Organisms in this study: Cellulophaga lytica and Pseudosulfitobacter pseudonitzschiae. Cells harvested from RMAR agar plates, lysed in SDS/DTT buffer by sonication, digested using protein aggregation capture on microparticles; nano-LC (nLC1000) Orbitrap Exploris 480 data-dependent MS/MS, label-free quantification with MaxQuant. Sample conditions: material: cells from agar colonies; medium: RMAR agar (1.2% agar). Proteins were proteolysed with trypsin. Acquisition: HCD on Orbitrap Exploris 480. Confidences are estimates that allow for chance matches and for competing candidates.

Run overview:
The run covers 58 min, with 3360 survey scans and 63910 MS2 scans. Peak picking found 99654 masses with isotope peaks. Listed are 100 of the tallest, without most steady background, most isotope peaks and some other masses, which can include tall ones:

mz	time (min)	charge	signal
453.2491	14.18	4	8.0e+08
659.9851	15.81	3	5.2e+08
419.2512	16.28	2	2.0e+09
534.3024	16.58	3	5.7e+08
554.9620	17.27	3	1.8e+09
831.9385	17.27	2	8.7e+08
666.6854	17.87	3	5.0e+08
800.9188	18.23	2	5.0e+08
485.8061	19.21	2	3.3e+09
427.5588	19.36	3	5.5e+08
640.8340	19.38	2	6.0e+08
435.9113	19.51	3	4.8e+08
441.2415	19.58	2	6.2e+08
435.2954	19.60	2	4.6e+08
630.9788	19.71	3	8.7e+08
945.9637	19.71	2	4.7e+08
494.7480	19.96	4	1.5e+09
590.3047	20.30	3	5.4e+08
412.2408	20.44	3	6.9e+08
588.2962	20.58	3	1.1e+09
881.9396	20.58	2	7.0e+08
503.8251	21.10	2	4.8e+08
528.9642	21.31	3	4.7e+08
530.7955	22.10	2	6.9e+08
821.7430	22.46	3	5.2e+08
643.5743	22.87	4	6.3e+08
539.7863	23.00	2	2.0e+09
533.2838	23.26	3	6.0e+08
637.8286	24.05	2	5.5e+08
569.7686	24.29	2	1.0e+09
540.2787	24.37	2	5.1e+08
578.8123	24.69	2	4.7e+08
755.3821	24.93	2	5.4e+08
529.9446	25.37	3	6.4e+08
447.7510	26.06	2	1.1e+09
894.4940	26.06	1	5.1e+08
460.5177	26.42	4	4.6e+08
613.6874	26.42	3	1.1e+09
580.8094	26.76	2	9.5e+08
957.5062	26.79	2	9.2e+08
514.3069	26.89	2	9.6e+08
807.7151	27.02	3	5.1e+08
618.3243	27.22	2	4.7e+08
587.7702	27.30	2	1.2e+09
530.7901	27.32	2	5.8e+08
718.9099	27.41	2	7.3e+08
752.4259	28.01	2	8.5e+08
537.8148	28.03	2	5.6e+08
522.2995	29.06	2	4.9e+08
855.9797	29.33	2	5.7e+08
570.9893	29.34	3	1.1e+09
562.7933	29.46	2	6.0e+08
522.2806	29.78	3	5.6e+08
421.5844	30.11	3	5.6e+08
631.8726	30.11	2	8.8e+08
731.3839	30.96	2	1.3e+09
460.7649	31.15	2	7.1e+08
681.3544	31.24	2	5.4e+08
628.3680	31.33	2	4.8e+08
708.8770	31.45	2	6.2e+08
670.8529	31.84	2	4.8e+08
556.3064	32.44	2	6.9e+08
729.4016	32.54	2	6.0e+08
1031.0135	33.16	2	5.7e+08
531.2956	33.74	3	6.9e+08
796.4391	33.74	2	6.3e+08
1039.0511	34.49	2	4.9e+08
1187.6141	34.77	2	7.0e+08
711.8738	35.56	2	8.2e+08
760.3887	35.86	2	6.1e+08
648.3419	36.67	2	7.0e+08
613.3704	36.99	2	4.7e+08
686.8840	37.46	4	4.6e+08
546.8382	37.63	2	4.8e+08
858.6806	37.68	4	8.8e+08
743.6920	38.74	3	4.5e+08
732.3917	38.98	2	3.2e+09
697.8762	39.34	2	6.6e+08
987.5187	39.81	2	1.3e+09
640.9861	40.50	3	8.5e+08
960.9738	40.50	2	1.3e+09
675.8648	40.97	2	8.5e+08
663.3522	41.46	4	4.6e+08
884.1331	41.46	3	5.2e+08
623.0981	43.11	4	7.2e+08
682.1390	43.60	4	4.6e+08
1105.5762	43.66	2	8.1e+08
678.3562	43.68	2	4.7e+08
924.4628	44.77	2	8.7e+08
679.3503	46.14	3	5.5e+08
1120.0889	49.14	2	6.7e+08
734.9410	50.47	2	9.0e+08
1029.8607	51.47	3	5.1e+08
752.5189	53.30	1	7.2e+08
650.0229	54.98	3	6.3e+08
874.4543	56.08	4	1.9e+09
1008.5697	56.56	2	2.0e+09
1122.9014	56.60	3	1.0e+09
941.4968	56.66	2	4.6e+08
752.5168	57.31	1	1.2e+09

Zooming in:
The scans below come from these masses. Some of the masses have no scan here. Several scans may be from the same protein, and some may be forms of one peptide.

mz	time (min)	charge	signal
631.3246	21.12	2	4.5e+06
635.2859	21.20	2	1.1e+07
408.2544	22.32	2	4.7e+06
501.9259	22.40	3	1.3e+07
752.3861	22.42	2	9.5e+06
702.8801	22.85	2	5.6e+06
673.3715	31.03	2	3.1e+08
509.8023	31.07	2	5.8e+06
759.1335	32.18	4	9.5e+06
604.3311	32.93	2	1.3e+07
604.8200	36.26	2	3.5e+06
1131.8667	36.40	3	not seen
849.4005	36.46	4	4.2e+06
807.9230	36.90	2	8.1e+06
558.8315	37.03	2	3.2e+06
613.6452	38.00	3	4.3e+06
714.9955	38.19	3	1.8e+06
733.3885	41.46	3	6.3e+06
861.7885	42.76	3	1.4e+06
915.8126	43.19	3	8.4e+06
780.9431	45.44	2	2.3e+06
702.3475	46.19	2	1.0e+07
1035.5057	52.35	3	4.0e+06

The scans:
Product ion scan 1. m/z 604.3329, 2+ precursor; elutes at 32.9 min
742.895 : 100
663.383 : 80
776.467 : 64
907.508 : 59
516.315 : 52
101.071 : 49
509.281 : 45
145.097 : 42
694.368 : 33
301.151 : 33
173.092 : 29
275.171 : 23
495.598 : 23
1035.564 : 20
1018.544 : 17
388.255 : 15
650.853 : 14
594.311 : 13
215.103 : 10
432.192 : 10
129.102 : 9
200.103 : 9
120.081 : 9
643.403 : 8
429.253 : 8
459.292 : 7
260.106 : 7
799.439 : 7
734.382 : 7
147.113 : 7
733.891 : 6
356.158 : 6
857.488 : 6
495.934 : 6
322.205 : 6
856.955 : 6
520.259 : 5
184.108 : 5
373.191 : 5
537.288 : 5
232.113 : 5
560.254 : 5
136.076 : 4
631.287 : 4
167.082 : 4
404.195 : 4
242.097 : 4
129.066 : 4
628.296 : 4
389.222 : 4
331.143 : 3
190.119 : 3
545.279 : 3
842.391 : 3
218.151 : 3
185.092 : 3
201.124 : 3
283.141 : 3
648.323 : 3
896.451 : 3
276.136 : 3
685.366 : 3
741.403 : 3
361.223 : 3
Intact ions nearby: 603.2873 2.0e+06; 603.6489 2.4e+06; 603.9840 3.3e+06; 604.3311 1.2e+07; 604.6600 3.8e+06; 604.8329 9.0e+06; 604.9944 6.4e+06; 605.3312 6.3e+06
Peak annotations:
147.113  y1 +K
218.151  y2 +A
275.171  y3 +G
388.255  y4 +I
459.292  y5 +A
516.315  y6 +G
663.383  y7 +F
776.467  y8 +L
907.508  y9 +M
1035.564  y10 +Q
173.092  b2 +TA
301.151  b3 +Q
432.192  b4 +M
545.279  b5 +L
129.102  y1-H2O
201.124  y2-NH3
1018.544  y10-NH3
283.141  b3-H2O
145.097  a2
404.195  a4
129.066  int GA
200.103  int AQ
232.113  int QM-CO
260.106  int QM
276.136  int FGA
331.143  int AQM
373.191  int QML
389.222  int LFGA
520.259  int QMLF
101.071  imm(Q)
120.081  imm(F)
Best hit: TAQMLFGAIGAK
Conf.: 99%
Protein: beta-N-acetylhexosaminidase (Celly_2607, F0R9S9)

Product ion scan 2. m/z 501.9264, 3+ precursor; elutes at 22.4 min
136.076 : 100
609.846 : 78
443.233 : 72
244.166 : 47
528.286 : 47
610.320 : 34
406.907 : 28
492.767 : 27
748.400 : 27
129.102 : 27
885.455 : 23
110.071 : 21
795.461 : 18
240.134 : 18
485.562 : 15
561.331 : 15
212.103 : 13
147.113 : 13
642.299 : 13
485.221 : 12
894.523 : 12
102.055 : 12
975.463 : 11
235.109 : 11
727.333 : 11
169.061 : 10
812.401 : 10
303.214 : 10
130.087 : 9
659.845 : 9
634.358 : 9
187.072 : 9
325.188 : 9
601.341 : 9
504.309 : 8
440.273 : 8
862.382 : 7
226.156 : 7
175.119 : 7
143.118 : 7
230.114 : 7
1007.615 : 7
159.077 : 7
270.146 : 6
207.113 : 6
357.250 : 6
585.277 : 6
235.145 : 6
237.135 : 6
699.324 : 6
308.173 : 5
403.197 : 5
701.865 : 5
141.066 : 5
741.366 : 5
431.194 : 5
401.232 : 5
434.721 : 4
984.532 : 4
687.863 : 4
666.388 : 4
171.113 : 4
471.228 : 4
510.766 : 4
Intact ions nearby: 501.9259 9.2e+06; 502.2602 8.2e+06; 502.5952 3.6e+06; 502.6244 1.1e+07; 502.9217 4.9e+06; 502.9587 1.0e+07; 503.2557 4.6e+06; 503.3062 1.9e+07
Peak annotations:
147.113  y1 +K
244.166  y2 +P
357.250  y3 +L
634.358  y5 +YN
748.400  y6 +N
885.455  y7 +H
443.233  y7++
984.532  y8 +V
492.767  y8++
528.286  y9++ +A
687.863  y12++ +GVY
187.072  b2 +EG
129.102  y1-H2O
130.087  y1-NH3
226.156  y2-H2O
434.721  y7-NH3++
169.061  b2-H2O
431.194  b4-H2O
102.055  a1
159.077  a2
143.118  int AV-CO
171.113  int AV
207.113  int YA-CO
235.109  int YA
237.135  int VH
308.173  int AVH
325.188  int NLP
110.071  imm(H)
136.076  imm(Y)
Best hit: EGVYAVHNYNLPK
Conf.: 99%
Protein: PhoD-like phosphatase metallophosphatase domain-containing protein (Celly_0265, F0RH62)
Another precursor seems to contribute: SSIPNLVNQIHKR [z=3] - y1 175.119, y2 303.214, y3 440.273, y6 795.461, y7 894.523, y8 1007.615

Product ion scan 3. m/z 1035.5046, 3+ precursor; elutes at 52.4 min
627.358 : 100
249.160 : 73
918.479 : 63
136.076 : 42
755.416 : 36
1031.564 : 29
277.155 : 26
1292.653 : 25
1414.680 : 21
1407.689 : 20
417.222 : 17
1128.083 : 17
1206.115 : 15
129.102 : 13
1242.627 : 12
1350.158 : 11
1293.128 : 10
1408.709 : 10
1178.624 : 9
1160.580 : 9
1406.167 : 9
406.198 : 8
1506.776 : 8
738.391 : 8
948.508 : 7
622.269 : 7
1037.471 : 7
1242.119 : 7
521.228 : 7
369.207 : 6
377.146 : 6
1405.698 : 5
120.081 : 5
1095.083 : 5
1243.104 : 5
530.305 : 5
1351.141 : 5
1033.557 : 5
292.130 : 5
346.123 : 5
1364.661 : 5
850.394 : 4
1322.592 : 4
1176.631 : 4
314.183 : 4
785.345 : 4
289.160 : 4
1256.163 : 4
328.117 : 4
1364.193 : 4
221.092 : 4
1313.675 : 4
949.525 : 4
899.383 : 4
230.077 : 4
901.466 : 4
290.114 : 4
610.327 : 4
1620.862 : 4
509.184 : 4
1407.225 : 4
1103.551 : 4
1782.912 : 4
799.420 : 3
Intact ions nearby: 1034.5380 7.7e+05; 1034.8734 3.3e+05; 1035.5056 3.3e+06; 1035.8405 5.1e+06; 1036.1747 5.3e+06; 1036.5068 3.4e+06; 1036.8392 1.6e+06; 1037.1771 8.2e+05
Peak annotations:
289.160  y2 +NR
417.222  y4 +GA
530.305  y5 +I
627.358  y6 +P
314.183  y6++
755.416  y7 +Q
918.479  y8 +Y
1031.564  y9 +L
1178.624  y10 +F
1292.653  y11 +N
1407.689  y12 +D
1506.776  y13 +V
1103.551  y19++
1160.580  y20++ +N
1242.119  y21++ +Y
1350.158  y23++ +DT
1414.680  y24++ +E
277.155  b2 +YI
406.198  b3 +E
521.228  b4 +D
622.269  b5 +T
785.345  b6 +Y
899.383  b7 +N
1037.471  b17++
610.327  y6-NH3
738.391  y7-NH3
901.466  y8-NH3
1406.167  y24-NH3++
1364.661  b23-NH3++
249.160  a2
230.077  int ND
292.130  int YQ
328.117  int EDT-H2O
346.123  int EDT
377.146  int DNF
509.184  int EDTY
120.081  imm(F)
136.076  imm(Y)
1242.627  y21++ 13C
Best hit: YIEDTYNDDLDKLVDNFLYQPIGANR
Conf.: 99%
Protein: beta-N-acetylhexosaminidase (Celly_2607, F0R9S9)

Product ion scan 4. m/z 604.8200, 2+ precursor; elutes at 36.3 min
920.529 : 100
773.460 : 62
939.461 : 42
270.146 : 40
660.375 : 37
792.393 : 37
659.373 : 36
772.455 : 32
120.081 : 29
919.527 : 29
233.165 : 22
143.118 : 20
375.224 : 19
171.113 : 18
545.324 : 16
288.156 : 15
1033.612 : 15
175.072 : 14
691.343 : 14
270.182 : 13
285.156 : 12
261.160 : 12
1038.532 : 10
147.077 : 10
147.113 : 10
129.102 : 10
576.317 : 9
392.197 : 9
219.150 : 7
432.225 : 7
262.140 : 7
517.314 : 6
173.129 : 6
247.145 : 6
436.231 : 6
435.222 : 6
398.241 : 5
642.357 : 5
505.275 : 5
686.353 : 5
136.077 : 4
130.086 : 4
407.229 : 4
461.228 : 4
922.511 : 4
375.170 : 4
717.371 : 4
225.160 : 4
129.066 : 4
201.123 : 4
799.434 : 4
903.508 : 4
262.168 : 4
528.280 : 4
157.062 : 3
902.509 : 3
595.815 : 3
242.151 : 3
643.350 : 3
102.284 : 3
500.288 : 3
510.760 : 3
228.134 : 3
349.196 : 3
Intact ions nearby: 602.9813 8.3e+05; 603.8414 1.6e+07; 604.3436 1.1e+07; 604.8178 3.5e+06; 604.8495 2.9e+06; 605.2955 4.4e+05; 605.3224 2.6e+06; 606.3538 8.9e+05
Peak annotations:
147.113  y1 +K
392.197  y3 +NM
505.275  y4 +L
576.317  y5 +A
691.343  y6 +D
792.393  y7 +T
939.461  y8 +F
1038.532  y9 +V
171.113  b2 +GL
270.182  b3 +V
129.102  y1-H2O
130.086  y1-NH3
375.170  y3-NH3
461.228  y8-H2O++
510.760  y9-H2O++
500.288  b5-H2O
686.353  b7-H2O
799.434  b8-H2O
143.118  a2
595.815  precursor-H2O++
120.081  imm(F)
Best hit: GLVFTDALNMK
Conf.: 99%
Protein: beta-N-acetylhexosaminidase (Celly_2607, F0R9S9)
Another precursor seems to contribute: SSIFINGILDK [z=2] - b2 175.072, y2 262.140, b3 288.156, y3 375.224, b4 435.222, y6 659.373, y7 772.455, y8 919.527

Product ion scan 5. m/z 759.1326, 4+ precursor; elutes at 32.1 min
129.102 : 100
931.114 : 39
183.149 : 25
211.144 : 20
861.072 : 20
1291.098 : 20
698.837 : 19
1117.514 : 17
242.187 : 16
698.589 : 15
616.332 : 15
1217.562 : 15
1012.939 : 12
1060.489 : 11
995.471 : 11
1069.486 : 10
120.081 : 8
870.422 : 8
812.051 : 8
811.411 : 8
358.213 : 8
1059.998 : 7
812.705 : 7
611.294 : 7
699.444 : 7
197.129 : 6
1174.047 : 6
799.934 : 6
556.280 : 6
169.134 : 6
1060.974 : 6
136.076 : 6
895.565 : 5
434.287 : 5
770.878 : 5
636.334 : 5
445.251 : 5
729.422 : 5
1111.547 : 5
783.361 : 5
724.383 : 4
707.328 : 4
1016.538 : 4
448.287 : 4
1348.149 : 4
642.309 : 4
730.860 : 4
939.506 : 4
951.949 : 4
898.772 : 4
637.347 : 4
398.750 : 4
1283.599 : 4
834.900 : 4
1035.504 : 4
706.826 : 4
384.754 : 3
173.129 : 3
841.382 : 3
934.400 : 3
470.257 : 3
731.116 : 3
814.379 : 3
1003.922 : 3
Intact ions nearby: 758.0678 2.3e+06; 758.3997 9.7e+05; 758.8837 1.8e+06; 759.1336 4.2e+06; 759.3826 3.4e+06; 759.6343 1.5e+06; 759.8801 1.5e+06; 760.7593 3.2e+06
Peak annotations:
636.334  y6
1035.504  y10
783.361  y14++
1012.939  y18++
1069.486  y19++ +I
931.114  y25+++
698.589  y25++++
242.187  b2 +KL
699.444  b6
398.750  b7++ +P
895.565  b8 +V
448.287  b8++
129.102  y1-H2O
1003.922  y18-H2O++
1060.489  y19-H2O++
1060.974  y19-NH3++
120.081  imm(F)
136.076  imm(Y)
698.837  y25++++ 13C
Best hit: KLKETVPVIGTWDDHDYGLNDGGVEFK as its M+1 isotope
Conf.: 90%
Protein: PhoD-like phosphatase metallophosphatase domain-containing protein (Celly_0265, F0RH62)

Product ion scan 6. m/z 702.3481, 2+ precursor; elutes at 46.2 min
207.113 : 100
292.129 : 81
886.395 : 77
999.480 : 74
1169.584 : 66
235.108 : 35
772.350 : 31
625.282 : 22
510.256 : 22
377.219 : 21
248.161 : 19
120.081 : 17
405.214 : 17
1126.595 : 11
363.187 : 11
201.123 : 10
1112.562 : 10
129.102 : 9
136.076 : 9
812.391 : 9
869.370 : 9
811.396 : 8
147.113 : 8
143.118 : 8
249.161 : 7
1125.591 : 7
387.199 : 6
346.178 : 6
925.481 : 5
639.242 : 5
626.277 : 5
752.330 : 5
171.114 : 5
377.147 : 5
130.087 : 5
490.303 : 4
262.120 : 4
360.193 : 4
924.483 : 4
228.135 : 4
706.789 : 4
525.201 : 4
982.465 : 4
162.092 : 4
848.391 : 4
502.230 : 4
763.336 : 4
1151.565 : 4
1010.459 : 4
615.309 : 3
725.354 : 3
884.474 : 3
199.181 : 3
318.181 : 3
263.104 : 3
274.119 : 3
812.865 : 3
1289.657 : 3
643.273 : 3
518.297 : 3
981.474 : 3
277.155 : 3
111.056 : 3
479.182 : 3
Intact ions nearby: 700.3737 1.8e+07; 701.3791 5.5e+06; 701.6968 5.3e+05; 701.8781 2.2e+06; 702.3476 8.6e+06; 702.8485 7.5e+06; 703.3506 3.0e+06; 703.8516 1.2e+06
Peak annotations:
147.113  y1 +K
248.161  y2 +T
363.187  y3 +D
510.256  y4 +F
625.282  y5 +D
772.350  y6 +F
886.395  y7 +N
999.480  y8 +L
1112.562  y9 +L
1169.584  y10 +G
235.108  b2 +SF
292.129  b3 +G
405.214  b4 +L
518.297  b5 +L
129.102  y1-H2O
130.087  y1-NH3
869.370  y7-NH3
981.474  y8-H2O
1151.565  y10-H2O
274.119  b3-H2O
387.199  b4-H2O
615.309  b6-NH3
207.113  a2
377.219  a4
490.303  a5
143.118  int GL-CO
171.114  int GL
228.135  int LN
262.120  int NF
263.104  int FD
318.181  int FGL
377.147  int NFD
525.201  int FDFD
120.081  imm(F)
Best hit: SFGLLNFDFDTK
Conf.: 99%
Protein: PhoD-like phosphatase metallophosphatase domain-containing protein (Celly_0265, F0RH62)

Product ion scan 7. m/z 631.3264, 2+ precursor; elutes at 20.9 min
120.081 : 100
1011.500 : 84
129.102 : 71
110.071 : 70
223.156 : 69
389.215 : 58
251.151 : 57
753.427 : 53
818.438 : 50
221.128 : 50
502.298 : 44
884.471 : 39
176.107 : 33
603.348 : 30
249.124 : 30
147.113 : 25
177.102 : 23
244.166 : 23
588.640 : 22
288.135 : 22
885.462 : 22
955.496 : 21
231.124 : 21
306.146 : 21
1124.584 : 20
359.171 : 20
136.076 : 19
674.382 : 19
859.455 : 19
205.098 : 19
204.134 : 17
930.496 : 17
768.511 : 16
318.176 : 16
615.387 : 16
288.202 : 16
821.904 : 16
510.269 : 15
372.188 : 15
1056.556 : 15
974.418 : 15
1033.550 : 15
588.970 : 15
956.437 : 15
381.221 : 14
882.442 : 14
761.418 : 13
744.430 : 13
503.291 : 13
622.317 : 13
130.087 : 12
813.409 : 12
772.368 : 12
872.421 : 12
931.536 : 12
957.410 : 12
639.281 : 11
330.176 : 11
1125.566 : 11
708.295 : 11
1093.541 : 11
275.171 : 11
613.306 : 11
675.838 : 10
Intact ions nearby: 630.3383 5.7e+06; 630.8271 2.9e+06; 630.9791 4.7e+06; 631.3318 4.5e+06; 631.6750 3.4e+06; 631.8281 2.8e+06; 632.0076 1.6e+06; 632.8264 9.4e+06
Peak annotations:
147.113  y1 +K
1011.500  y9
1124.584  y10 +I
251.151  b2 +HI
129.102  y1-H2O
130.087  y1-NH3
389.215  y7-H2O++
223.156  a2
622.317  precursor-H2O++
110.071  imm(H)
120.081  imm(F)
Best hit: HISEFSVDTVK
Conf.: 90%
Protein: PhoD-like phosphatase metallophosphatase domain-containing protein (Celly_0265, F0RH62)
Another precursor seems to contribute: FTVEGHTDSVGSATLNQK [z=3] - b2 249.124, y2 275.171, y4 502.298, y5 603.348, y6 674.382, y7 761.418, b7 772.368, y8 818.438, b9 974.418

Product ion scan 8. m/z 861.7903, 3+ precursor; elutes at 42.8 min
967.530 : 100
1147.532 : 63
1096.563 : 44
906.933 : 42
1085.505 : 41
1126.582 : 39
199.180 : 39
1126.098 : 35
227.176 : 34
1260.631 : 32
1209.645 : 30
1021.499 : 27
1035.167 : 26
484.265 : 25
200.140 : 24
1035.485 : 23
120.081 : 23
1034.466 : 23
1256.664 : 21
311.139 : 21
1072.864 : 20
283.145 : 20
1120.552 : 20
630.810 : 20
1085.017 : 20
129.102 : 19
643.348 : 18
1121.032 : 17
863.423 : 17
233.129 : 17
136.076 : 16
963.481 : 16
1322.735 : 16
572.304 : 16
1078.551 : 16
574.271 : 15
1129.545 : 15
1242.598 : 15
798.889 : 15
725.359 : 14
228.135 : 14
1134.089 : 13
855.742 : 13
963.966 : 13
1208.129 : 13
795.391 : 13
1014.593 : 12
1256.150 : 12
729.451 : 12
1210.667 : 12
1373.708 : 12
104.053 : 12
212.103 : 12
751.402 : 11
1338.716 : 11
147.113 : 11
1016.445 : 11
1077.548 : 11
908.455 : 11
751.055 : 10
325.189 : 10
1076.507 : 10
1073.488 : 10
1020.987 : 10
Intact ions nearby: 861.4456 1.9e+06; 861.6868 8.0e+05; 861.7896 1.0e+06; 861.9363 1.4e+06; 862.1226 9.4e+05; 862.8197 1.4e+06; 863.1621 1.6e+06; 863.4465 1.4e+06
Peak annotations:
147.113  y1 +K
572.304  y4 +YYV
643.348  y5 +A
967.530  y8 +PNI
484.265  y8++
1096.563  y9 +E
1209.645  y10 +I
1322.735  y11 +L
228.135  b2 +NI
1034.466  b9
1147.532  b10 +I
574.271  b10++
1260.631  b11 +I
630.810  b11++
1373.708  b12 +L
129.102  y1-H2O
1078.551  y9-H2O
1016.445  b9-H2O
1242.598  b11-H2O
200.140  a2
325.189  int PNI
104.053  imm(M)
136.076  imm(Y)
Best hit: NIDMEKTDSIILIEPNIAYYVK as its M+1 isotope
Conf.: 90%
Protein: Thiol-disulfide oxidoreductase DCC (Celly_2828, F0RBJ5)

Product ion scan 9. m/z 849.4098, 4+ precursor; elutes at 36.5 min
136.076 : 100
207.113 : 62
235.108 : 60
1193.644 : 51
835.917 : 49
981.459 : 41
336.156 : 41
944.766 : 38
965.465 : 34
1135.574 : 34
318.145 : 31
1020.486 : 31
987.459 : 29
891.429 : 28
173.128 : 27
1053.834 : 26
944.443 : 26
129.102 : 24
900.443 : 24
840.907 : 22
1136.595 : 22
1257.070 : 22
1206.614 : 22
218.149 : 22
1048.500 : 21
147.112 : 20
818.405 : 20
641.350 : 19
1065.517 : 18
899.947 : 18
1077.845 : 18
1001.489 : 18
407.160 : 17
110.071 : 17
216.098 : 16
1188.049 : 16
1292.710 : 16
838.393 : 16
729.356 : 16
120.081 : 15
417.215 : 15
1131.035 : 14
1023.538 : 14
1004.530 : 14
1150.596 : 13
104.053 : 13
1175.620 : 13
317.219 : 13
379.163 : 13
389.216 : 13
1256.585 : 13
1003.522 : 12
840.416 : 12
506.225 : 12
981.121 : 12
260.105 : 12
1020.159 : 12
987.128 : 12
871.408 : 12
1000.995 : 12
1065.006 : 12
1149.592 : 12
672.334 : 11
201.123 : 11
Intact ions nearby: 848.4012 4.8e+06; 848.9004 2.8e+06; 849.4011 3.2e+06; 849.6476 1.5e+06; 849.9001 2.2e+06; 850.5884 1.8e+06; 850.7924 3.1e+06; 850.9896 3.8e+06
Peak annotations:
147.112  y1 +K
218.149  y2 +A
317.219  y3 +V
818.405  y8
965.465  y9 +F
1135.574  y11 +GL
1206.614  y12 +A
672.334  y13++ +H
729.356  y15++ +GG
835.917  y18++ +GGV
899.947  y19++ +Q
1000.995  y21++ +AM
1065.006  y23++ +GA
1188.049  y25++ +DM
1256.585  y26++ +H
944.443  y29+++ +GYV
987.128  y30+++ +Q
1020.159  y31+++ +V
1053.834  y32+++ +T
235.108  b2 +YA
336.156  b3 +T
129.102  y1-H2O
201.123  y2-NH3
891.429  y19-NH3++
318.145  b3-H2O
417.215  b4-H2O
1001.489  b9-H2O
207.113  a2
260.105  int MQ
389.216  int AGLF
104.053  imm(M)
110.071  imm(H)
120.081  imm(F)
136.076  imm(Y)
900.443  y19++ 13C
987.459  y30+++ 13C
1020.486  y31+++ 13C
Best hit: YATVQGYVHDMGAAMQGGVGGHAGLFSNANDVAK as its M+1 isotope
Conf.: 85%
Protein: beta-N-acetylhexosaminidase (Celly_2607, F0R9S9)

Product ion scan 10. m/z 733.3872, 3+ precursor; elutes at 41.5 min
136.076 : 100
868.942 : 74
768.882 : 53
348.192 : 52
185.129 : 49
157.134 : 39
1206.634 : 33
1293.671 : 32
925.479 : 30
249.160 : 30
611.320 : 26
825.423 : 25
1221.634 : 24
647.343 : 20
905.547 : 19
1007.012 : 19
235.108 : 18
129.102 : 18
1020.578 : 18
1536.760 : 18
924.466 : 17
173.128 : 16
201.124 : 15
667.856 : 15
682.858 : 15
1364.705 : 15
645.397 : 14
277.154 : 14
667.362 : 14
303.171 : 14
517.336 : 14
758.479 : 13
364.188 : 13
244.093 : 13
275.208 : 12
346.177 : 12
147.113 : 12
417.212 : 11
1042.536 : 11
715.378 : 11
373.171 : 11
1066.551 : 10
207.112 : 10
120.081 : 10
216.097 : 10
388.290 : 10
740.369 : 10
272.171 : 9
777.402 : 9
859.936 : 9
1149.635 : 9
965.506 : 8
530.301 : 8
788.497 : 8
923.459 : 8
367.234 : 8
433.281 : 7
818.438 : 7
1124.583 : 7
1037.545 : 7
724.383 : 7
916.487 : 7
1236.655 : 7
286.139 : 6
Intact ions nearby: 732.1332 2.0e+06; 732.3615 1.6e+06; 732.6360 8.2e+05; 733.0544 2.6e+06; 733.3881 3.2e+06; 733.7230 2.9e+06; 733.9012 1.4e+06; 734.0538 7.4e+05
Peak annotations:
147.113  y1 +K
275.208  y2 +K
388.290  y3 +L
517.336  y4 +E
645.397  y5 +Q
758.479  y6 +L
905.547  y7 +F
1020.578  y8 +D
1206.634  y10 +GE
1293.671  y11 +S
647.343  y11++
1364.705  y12 +A
682.858  y12++
740.369  y13++ +D
1536.760  y14 +G
768.882  y14++
825.423  y15++ +L
868.942  y16++ +S
925.479  y17++ +L
1007.012  y18++ +Y
1042.536  y19++ +A
185.129  b2 +IA
348.192  b3 +Y
129.102  y1-H2O
859.936  y16-H2O++
916.487  y17-H2O++
530.301  b5-H2O
157.134  a2
173.128  int LS-CO
201.124  int LS
207.112  int AY-CO
216.097  int ASG
235.108  int AY
244.093  int GDA
249.160  int YL-CO
277.154  int YL
286.139  int LGD
346.177  int YLS-H2O
364.188  int YLS
373.171  int SLGD
120.081  imm(F)
136.076  imm(Y)
Best hit: IAYLSLGDASGEDFLQELKK as its M+1 isotope
Conf.: 99%
Protein: beta-N-acetylhexosaminidase (Celly_2607, F0R9S9)

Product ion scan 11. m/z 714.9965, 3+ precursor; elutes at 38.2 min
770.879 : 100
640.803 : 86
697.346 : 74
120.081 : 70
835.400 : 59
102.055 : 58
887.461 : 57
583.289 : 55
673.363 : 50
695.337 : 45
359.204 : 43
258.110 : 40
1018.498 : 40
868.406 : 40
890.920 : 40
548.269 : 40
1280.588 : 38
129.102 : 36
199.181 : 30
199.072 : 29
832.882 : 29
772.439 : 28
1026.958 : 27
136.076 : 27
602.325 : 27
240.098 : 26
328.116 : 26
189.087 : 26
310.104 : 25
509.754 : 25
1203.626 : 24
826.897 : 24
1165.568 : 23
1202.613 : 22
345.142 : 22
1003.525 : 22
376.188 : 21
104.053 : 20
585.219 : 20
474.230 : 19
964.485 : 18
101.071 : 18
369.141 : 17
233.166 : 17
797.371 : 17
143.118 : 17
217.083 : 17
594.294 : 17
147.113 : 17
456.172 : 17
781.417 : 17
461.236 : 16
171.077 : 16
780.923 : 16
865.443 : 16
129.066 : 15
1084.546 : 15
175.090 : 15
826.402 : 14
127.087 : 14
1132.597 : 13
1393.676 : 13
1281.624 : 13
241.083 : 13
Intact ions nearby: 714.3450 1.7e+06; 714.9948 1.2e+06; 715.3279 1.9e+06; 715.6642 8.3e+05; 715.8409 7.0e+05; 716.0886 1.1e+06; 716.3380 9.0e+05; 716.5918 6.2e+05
Peak annotations:
359.204  y3 +SPR
474.230  y4 +D
602.325  y5 +K
673.363  y6 +A
772.439  y7 +V
887.461  y8 +D
1018.498  y9 +M
509.754  y9++
1165.568  y10 +F
583.289  y10++
1280.588  y11 +D
640.803  y11++
1393.676  y12 +L
697.346  y12++
770.879  y13++ +F
835.400  y14++ +E
217.083  b2 +ES
826.402  y14-H2O++
826.897  y14-NH3++
890.920  y15-NH3++
199.072  b2-H2O
328.116  b3-H2O
456.172  b4-H2O
585.219  b5-H2O
102.055  a1
189.087  a2
240.098  int EQ-H2O
258.110  int EQ
345.142  int SEQ
376.188  int FLD
101.071  imm(Q)
104.053  imm(M)
120.081  imm(F)
Best hit: ESEQEFLDFMDVAKDSPR
Conf.: 99%
Protein: PhoD-like phosphatase metallophosphatase domain-containing protein (Celly_0265, F0RH62)

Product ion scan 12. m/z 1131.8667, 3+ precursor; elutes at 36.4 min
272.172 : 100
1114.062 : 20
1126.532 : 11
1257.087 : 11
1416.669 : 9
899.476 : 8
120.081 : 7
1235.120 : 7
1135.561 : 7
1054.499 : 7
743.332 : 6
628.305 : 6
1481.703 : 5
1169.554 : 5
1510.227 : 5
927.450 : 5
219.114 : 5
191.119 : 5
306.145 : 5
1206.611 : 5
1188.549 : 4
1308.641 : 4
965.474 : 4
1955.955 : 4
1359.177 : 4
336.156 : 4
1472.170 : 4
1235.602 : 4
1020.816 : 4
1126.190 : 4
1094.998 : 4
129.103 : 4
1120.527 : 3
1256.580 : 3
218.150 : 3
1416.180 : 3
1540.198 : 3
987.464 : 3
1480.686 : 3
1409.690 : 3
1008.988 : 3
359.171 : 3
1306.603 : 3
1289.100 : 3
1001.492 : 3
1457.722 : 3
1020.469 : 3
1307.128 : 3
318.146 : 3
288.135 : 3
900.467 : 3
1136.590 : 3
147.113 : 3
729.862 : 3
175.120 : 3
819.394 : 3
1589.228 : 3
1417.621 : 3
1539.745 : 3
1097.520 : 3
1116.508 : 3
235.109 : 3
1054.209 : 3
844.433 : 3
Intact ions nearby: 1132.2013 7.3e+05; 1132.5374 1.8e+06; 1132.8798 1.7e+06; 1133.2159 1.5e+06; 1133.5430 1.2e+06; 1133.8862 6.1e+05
Peak annotations:
147.113  y1 +K
218.150  y2 +A
965.474  y9
1135.561  y11 +GL
1206.611  y12 +A
1457.722  y15 +GGH
1256.580  y26++
1416.180  y29++ +GYV
235.109  b2 +YA
336.156  b3 +T
129.103  y1-H2O
1539.745  y16-NH3
318.146  b3-H2O
1001.492  b9-H2O
1116.508  b10-H2O
1126.190  precursor-NH3+++
120.081  imm(F)
1126.532  precursor-NH3+++ 13C
Best hit: YATVQGYVHDMGAAMQGGVGGHAGLFSNANDVAK
Conf.: 90%
Protein: beta-N-acetylhexosaminidase (Celly_2607, F0R9S9)

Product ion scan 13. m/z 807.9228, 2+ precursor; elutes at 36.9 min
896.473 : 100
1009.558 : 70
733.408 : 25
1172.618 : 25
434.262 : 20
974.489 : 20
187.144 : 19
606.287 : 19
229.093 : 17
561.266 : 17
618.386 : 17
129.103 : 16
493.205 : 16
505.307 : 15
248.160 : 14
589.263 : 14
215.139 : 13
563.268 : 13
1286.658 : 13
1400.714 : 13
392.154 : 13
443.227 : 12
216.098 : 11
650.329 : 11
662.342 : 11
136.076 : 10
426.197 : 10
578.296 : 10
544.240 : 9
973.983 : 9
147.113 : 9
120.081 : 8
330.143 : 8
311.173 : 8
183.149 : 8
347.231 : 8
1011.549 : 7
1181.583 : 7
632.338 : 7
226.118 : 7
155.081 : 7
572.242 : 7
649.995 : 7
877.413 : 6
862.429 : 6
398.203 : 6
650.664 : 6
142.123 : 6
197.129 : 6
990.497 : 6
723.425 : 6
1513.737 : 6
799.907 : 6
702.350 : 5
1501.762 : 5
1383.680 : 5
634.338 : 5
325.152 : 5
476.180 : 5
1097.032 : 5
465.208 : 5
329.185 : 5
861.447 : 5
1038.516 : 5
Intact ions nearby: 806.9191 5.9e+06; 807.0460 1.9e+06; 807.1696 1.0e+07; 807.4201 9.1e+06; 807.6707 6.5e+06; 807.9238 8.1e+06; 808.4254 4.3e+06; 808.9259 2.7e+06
Peak annotations:
147.113  y1 +K
248.160  y2 +T
347.231  y3 +V
434.262  y4 +S
505.307  y5 +A
618.386  y6 +L
733.408  y7 +D
896.473  y8 +Y
1009.558  y9 +I
1172.618  y10 +Y
1286.658  y11 +N
1400.714  y12 +N
1501.762  y13 +T
215.139  b2 +IT
329.185  b3 +N
443.227  b4 +N
606.287  b5 +Y
1181.583  b10
129.103  y1-H2O
578.296  y10-NH3++
1383.680  y12-NH3
197.129  b2-H2O
311.173  b3-H2O
426.197  b4-NH3
589.263  b5-NH3
702.350  b6-NH3
187.144  a2
216.098  int TN
229.093  int NN
330.143  int TNN
392.154  int NNY
493.205  int TNNY
136.076  imm(Y)
Best hit: ITNNYIYDLASVTK
Conf.: 99%
Protein: beta-N-acetylhexosaminidase (Celly_2607, F0R9S9)

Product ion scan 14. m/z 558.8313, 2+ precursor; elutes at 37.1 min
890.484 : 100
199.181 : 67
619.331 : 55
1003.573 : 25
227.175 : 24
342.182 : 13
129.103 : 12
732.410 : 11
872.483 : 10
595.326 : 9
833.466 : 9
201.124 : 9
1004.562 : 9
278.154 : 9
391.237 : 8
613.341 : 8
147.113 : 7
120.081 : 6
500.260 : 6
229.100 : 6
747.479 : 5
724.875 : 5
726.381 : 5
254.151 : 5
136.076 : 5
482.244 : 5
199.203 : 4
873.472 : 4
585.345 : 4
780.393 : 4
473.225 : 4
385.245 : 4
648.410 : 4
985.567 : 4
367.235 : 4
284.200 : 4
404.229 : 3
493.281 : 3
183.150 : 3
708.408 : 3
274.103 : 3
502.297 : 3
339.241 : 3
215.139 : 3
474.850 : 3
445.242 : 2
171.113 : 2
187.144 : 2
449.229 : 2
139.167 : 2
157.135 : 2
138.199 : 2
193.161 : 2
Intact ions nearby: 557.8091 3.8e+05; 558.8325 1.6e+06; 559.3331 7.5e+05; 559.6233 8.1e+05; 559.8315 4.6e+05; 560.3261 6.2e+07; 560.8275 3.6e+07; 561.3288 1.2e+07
Peak annotations:
147.113  y1 +K
278.154  y2 +M
391.237  y3 +I
619.331  y5 +PM
732.410  y6 +L
833.466  y7 +T
890.484  y8 +G
1003.573  y9 +L
227.175  b2 +IL
284.200  b3 +G
385.245  b4 +T
129.103  y1-H2O
872.483  y8-H2O
985.567  y9-H2O
493.281  y9-H2O++
367.235  b4-H2O
708.408  b7-H2O
199.181  a2
171.113  int LG
187.144  int TL-CO
215.139  int TL
229.100  int PM
473.225  int PMIM
Best hit: ILGTLPMIMK
Conf.: 99%
Protein: beta-N-acetylhexosaminidase (Celly_2607, F0R9S9)

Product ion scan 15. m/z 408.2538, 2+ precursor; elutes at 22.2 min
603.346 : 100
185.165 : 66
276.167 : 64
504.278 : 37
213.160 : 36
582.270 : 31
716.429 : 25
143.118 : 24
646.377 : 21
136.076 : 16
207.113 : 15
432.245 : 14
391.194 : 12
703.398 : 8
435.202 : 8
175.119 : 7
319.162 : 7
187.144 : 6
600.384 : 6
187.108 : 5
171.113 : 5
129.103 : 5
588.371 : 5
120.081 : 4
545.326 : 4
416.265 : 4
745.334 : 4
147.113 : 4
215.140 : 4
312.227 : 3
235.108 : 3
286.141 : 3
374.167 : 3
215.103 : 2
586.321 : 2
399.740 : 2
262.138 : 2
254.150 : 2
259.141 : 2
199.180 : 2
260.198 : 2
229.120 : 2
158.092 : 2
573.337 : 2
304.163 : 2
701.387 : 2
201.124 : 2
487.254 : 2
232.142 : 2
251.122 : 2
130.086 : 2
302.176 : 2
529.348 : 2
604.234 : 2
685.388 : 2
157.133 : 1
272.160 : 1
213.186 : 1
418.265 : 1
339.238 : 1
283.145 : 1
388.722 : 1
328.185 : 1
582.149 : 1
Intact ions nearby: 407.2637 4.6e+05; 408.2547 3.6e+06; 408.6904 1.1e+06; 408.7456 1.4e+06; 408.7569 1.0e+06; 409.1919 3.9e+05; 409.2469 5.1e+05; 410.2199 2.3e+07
Peak annotations:
175.119  y1 +R
276.167  y2 +T
391.194  y3 +D
504.278  y4 +L
603.346  y5 +V
302.176  y5++
716.429  y6 +L
213.160  b2 +VL
312.227  b3 +V
158.092  y1-NH3
259.141  y2-NH3
374.167  y3-NH3
487.254  y4-NH3
586.321  y5-NH3
185.165  a2
399.740  precursor-NH3++
201.124  int LD-CO
229.120  int LD
328.185  int VLD
Best hit: VLVLDTR
Conf.: 99%
Protein: PhoD-like phosphatase metallophosphatase domain-containing protein (Celly_0265, F0RH62)

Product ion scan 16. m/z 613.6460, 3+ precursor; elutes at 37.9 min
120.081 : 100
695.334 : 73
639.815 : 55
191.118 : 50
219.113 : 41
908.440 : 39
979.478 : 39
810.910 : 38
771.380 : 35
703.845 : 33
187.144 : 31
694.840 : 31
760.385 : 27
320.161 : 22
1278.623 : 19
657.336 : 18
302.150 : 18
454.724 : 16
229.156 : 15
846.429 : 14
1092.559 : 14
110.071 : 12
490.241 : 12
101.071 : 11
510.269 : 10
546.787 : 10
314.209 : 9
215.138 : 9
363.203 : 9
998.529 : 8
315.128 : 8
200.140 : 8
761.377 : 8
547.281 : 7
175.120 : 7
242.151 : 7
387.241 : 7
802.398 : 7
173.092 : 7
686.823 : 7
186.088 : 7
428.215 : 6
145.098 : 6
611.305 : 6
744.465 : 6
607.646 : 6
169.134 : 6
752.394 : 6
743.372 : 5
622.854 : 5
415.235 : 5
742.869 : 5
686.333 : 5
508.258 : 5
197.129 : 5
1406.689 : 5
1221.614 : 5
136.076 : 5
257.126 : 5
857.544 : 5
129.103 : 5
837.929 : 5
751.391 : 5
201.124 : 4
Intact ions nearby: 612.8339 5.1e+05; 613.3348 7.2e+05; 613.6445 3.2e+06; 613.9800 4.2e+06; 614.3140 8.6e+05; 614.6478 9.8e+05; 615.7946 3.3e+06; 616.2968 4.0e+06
Peak annotations:
175.120  y1 +R
363.203  y3 +ST
510.269  y4 +F
657.336  y5 +F
771.380  y6 +N
908.440  y7 +H
454.724  y7++
979.478  y8 +A
490.241  y8++
1092.559  y9 +I
546.787  y9++
611.305  y10++ +E
1278.623  y11 +G
639.815  y11++
1406.689  y12 +Q
703.845  y12++
760.385  y13++ +L
810.910  y14++ +T
846.429  y15++ +A
219.113  b2 +FA
320.161  b3 +T
694.840  y12-H2O++
695.334  y12-NH3++
802.398  y14-NH3++
302.150  b3-H2O
415.235  b4-H2O
191.118  a2
607.646  precursor-H2O+++
145.098  int AT-CO
173.092  int AT
186.088  int QG
187.144  int TL-CO
197.129  int TL-H2O
215.138  int TL
242.151  int LQ
315.128  int QGE
428.215  int LQGE
101.071  imm(Q)
110.071  imm(H)
120.081  imm(F)
Best hit: FATLQGEIAHNFFSTR
Conf.: 99%
Protein: Thiol-disulfide oxidoreductase DCC (Celly_2828, F0RBJ5)

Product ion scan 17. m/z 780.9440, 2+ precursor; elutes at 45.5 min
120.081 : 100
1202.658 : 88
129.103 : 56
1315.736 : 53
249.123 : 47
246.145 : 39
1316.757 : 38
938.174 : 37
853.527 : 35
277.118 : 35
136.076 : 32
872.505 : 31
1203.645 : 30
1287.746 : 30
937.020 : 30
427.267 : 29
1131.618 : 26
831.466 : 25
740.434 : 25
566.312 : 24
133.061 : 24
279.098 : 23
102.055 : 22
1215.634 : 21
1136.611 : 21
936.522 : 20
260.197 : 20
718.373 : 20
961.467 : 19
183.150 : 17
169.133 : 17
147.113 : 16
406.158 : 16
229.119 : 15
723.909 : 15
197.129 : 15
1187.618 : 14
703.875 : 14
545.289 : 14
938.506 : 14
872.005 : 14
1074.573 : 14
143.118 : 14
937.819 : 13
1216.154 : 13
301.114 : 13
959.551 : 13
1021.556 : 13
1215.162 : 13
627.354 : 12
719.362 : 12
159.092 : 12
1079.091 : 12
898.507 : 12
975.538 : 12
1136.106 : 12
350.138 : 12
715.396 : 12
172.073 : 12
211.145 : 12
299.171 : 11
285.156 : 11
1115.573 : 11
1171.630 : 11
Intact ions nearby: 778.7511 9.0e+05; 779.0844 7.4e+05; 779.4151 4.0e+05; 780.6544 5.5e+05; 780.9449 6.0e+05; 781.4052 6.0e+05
Peak annotations:
133.061  y1 +N
246.145  y2 +L
545.289  y5 +DAI
627.354  b5
740.434  b6 +I
853.527  b7 +I
427.267  b7++
1131.618  b9 +YD
566.312  b9++
1202.658  b10 +A
1315.736  b11 +I
229.119  y2-NH3
1287.746  a11
136.076  imm(Y)
Best hit: TRIQQIIYDAILN
Conf.: 99%
Protein: beta-N-acetylhexosaminidase (Celly_2607, F0R9S9)

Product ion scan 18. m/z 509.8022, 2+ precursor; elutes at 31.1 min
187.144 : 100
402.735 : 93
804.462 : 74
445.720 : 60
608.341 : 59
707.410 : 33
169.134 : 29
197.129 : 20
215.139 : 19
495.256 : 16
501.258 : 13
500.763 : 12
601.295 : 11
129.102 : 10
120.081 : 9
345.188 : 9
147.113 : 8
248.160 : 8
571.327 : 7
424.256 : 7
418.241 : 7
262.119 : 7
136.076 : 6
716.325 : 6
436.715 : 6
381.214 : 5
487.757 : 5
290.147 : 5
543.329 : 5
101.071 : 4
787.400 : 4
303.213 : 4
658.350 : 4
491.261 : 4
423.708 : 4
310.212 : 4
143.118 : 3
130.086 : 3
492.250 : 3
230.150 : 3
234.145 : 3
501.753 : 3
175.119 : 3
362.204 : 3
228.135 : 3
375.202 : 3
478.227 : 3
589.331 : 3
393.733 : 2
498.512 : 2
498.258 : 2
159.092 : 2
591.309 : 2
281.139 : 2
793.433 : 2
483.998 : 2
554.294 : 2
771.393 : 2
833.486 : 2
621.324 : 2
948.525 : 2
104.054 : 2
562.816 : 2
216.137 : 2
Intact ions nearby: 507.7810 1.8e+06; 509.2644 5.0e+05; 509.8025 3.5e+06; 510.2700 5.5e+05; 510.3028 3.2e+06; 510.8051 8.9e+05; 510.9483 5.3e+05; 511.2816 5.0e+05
Peak annotations:
147.113  y1 +K
234.145  y2 +S
381.214  y3 +F
495.256  y4 +N
608.341  y5 +I
707.410  y6 +V
804.462  y7 +P
402.735  y7++
215.139  b2 +TL
129.102  y1-H2O
130.086  y1-NH3
216.137  y2-H2O
478.227  y4-NH3
591.309  y5-NH3
393.733  y7-H2O++
197.129  b2-H2O
187.144  a2
228.135  int IN
262.119  int NF
310.212  int LPV
375.202  int INF
424.256  int PVIN
571.327  int PVINF
120.081  imm(F)
Best hit: TLPVINFSK
Conf.: 99%
Protein: beta-N-acetylhexosaminidase (Celly_2607, F0R9S9)

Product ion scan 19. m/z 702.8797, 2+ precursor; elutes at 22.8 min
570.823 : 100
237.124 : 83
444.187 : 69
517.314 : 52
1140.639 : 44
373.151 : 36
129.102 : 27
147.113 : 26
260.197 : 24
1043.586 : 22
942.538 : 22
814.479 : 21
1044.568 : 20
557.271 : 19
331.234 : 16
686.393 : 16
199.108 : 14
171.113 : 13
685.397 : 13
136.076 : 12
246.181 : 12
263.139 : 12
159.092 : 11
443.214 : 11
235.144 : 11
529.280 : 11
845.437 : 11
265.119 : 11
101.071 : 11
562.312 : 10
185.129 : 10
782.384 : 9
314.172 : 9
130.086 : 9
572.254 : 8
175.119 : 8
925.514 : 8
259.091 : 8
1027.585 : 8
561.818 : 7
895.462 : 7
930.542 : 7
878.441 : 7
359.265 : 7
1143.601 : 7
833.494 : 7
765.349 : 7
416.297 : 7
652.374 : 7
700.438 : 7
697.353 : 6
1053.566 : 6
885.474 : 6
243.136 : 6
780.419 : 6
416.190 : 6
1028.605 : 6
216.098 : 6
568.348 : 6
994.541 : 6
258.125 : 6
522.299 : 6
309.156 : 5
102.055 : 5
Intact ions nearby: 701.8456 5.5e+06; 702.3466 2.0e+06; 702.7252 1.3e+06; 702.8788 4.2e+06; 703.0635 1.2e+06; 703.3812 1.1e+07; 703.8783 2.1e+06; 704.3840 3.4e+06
Peak annotations:
147.113  y1 +K
246.181  y2 +V
359.265  y3 +L
700.438  y6 +NNL
814.479  y7 +N
942.538  y8 +Q
1043.586  y9 +T
522.299  y9++
1140.639  y10 +P
570.823  y10++
265.119  b2 +TY
129.102  y1-H2O
130.086  y1-NH3
925.514  y8-NH3
561.818  y10-H2O++
562.312  y10-NH3++
237.124  a2
171.113  int PT-CO
199.108  int PT
101.071  imm(Q)
136.076  imm(Y)
Best hit: TYPTQNNNLLVK
Conf.: 99%
Protein: beta-N-acetylhexosaminidase (Celly_2607, F0R9S9)

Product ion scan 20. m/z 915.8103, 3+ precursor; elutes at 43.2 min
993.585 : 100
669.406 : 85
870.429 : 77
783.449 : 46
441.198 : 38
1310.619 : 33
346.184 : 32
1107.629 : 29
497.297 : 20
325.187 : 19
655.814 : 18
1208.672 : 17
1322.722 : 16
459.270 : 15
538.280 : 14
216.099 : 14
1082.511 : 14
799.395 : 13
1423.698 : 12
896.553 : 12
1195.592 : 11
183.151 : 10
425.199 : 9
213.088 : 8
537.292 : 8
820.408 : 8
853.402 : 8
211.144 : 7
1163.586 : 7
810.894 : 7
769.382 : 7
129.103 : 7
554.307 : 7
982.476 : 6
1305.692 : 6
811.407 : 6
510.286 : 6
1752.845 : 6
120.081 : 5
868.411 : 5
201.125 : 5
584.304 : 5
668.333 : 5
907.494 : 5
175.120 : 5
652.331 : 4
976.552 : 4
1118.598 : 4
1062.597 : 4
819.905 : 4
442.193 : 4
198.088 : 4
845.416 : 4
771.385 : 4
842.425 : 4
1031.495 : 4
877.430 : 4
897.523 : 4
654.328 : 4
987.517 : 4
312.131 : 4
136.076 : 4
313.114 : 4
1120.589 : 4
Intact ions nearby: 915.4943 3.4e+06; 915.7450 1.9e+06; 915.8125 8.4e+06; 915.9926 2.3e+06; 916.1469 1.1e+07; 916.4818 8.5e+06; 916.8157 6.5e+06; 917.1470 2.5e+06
Peak annotations:
175.120  y1 +R
346.184  y3 +GN
459.270  y4 +I
669.406  y6 +PI
783.449  y7 +N
993.585  y9 +PL
497.297  y9++
1107.629  y10 +N
1208.672  y11 +T
1322.722  y12 +N
425.199  b4
538.280  b5 +I
652.331  b6 +N
799.395  b7 +F
870.429  b8 +A
1082.511  b10 +PD
1195.592  b11 +I
1310.619  b12 +D
655.814  b12++
1423.698  b13 +I
769.382  b14++ +N
819.905  b15++ +T
1752.845  b16 +N
976.552  y9-NH3
1305.692  y12-NH3
853.402  b8-NH3
810.894  b15-H2O++
868.411  b16-NH3++
510.286  a5
183.151  int PL-CO
198.088  int NT-H2O
211.144  int PL
213.088  int PD
216.099  int NT
325.187  int NPL
441.198  int PDID
120.081  imm(F)
820.408  b15++ 13C
Best hit: MGVHINFAPDIDINTNPLNPIIGNR
Conf.: 99%
Protein: beta-N-acetylhexosaminidase (Celly_2607, F0R9S9)

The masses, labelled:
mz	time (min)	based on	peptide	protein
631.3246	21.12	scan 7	HISEFSVDTVK	PhoD-like phosphatase metallophosphatase domain-containing protein (F0RH62)
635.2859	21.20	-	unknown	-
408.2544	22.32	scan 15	VLVLDTR	PhoD-like phosphatase metallophosphatase domain-containing protein (F0RH62)
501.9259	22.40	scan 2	EGVYAVHNYNLPK	PhoD-like phosphatase metallophosphatase domain-containing protein (F0RH62)
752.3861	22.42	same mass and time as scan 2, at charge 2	EGVYAVHNYNLPK	PhoD-like phosphatase metallophosphatase domain-containing protein (F0RH62)
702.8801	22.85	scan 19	TYPTQNNNLLVK	beta-N-acetylhexosaminidase (F0R9S9)
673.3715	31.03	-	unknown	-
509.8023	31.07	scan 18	TLPVINFSK	beta-N-acetylhexosaminidase (F0R9S9)
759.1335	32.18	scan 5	KLKETVPVIGTWDDHDYGLNDGGVEFK as its M+1 isotope	PhoD-like phosphatase metallophosphatase domain-containing protein (F0RH62)
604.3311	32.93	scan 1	TAQMLFGAIGAK	beta-N-acetylhexosaminidase (F0R9S9)
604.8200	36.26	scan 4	GLVFTDALNMK	beta-N-acetylhexosaminidase (F0R9S9)
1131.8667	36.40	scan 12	YATVQGYVHDMGAAMQGGVGGHAGLFSNANDVAK	beta-N-acetylhexosaminidase (F0R9S9)
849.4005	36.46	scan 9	YATVQGYVHDMGAAMQGGVGGHAGLFSNANDVAK as its M+1 isotope	beta-N-acetylhexosaminidase (F0R9S9)
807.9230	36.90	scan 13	ITNNYIYDLASVTK	beta-N-acetylhexosaminidase (F0R9S9)
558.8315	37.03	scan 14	ILGTLPMIMK	beta-N-acetylhexosaminidase (F0R9S9)
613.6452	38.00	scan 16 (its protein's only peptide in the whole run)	FATLQGEIAHNFFSTR	Thiol-disulfide oxidoreductase DCC (F0RBJ5) (rests on one peptide)
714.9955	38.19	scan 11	ESEQEFLDFMDVAKDSPR	PhoD-like phosphatase metallophosphatase domain-containing protein (F0RH62)
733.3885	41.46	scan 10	IAYLSLGDASGEDFLQELKK as its M+1 isotope	beta-N-acetylhexosaminidase (F0R9S9)
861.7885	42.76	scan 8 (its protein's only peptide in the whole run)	NIDMEKTDSIILIEPNIAYYVK as its M+1 isotope	Thiol-disulfide oxidoreductase DCC (F0RBJ5) (rests on one peptide)
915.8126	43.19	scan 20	MGVHINFAPDIDINTNPLNPIIGNR	beta-N-acetylhexosaminidase (F0R9S9)
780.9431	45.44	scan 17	TRIQQIIYDAILN	beta-N-acetylhexosaminidase (F0R9S9)
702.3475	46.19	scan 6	SFGLLNFDFDTK	PhoD-like phosphatase metallophosphatase domain-containing protein (F0RH62)
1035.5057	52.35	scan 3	YIEDTYNDDLDKLVDNFLYQPIGANR	beta-N-acetylhexosaminidase (F0R9S9)

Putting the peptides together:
- Scans 1, 3, 4, 9, 10, 12, 13, 14, 17, 18, 19 and 20: 11 peptides of beta-N-acetylhexosaminidase (Celly_2607, F0R9S9). These scans cover residues 163-187, 232-240, 300-310, 428-447, 544-555, 641-664, 779-804, 829-862, 950-961 and 966-978 of its 978 residues.
- Scans 2, 5, 6, 7, 11 and 15: 6 peptides of PhoD-like phosphatase metallophosphatase domain-containing protein (Celly_0265, F0RH62). These scans cover residues 95-121, 125-142, 146-158, 163-169, 264-274 and 312-323 of its 344 residues.
- Scans 8 and 16: 2 peptides of Thiol-disulfide oxidoreductase DCC (Celly_2828, F0RBJ5). These scans cover residues 35-72 of its 135 residues.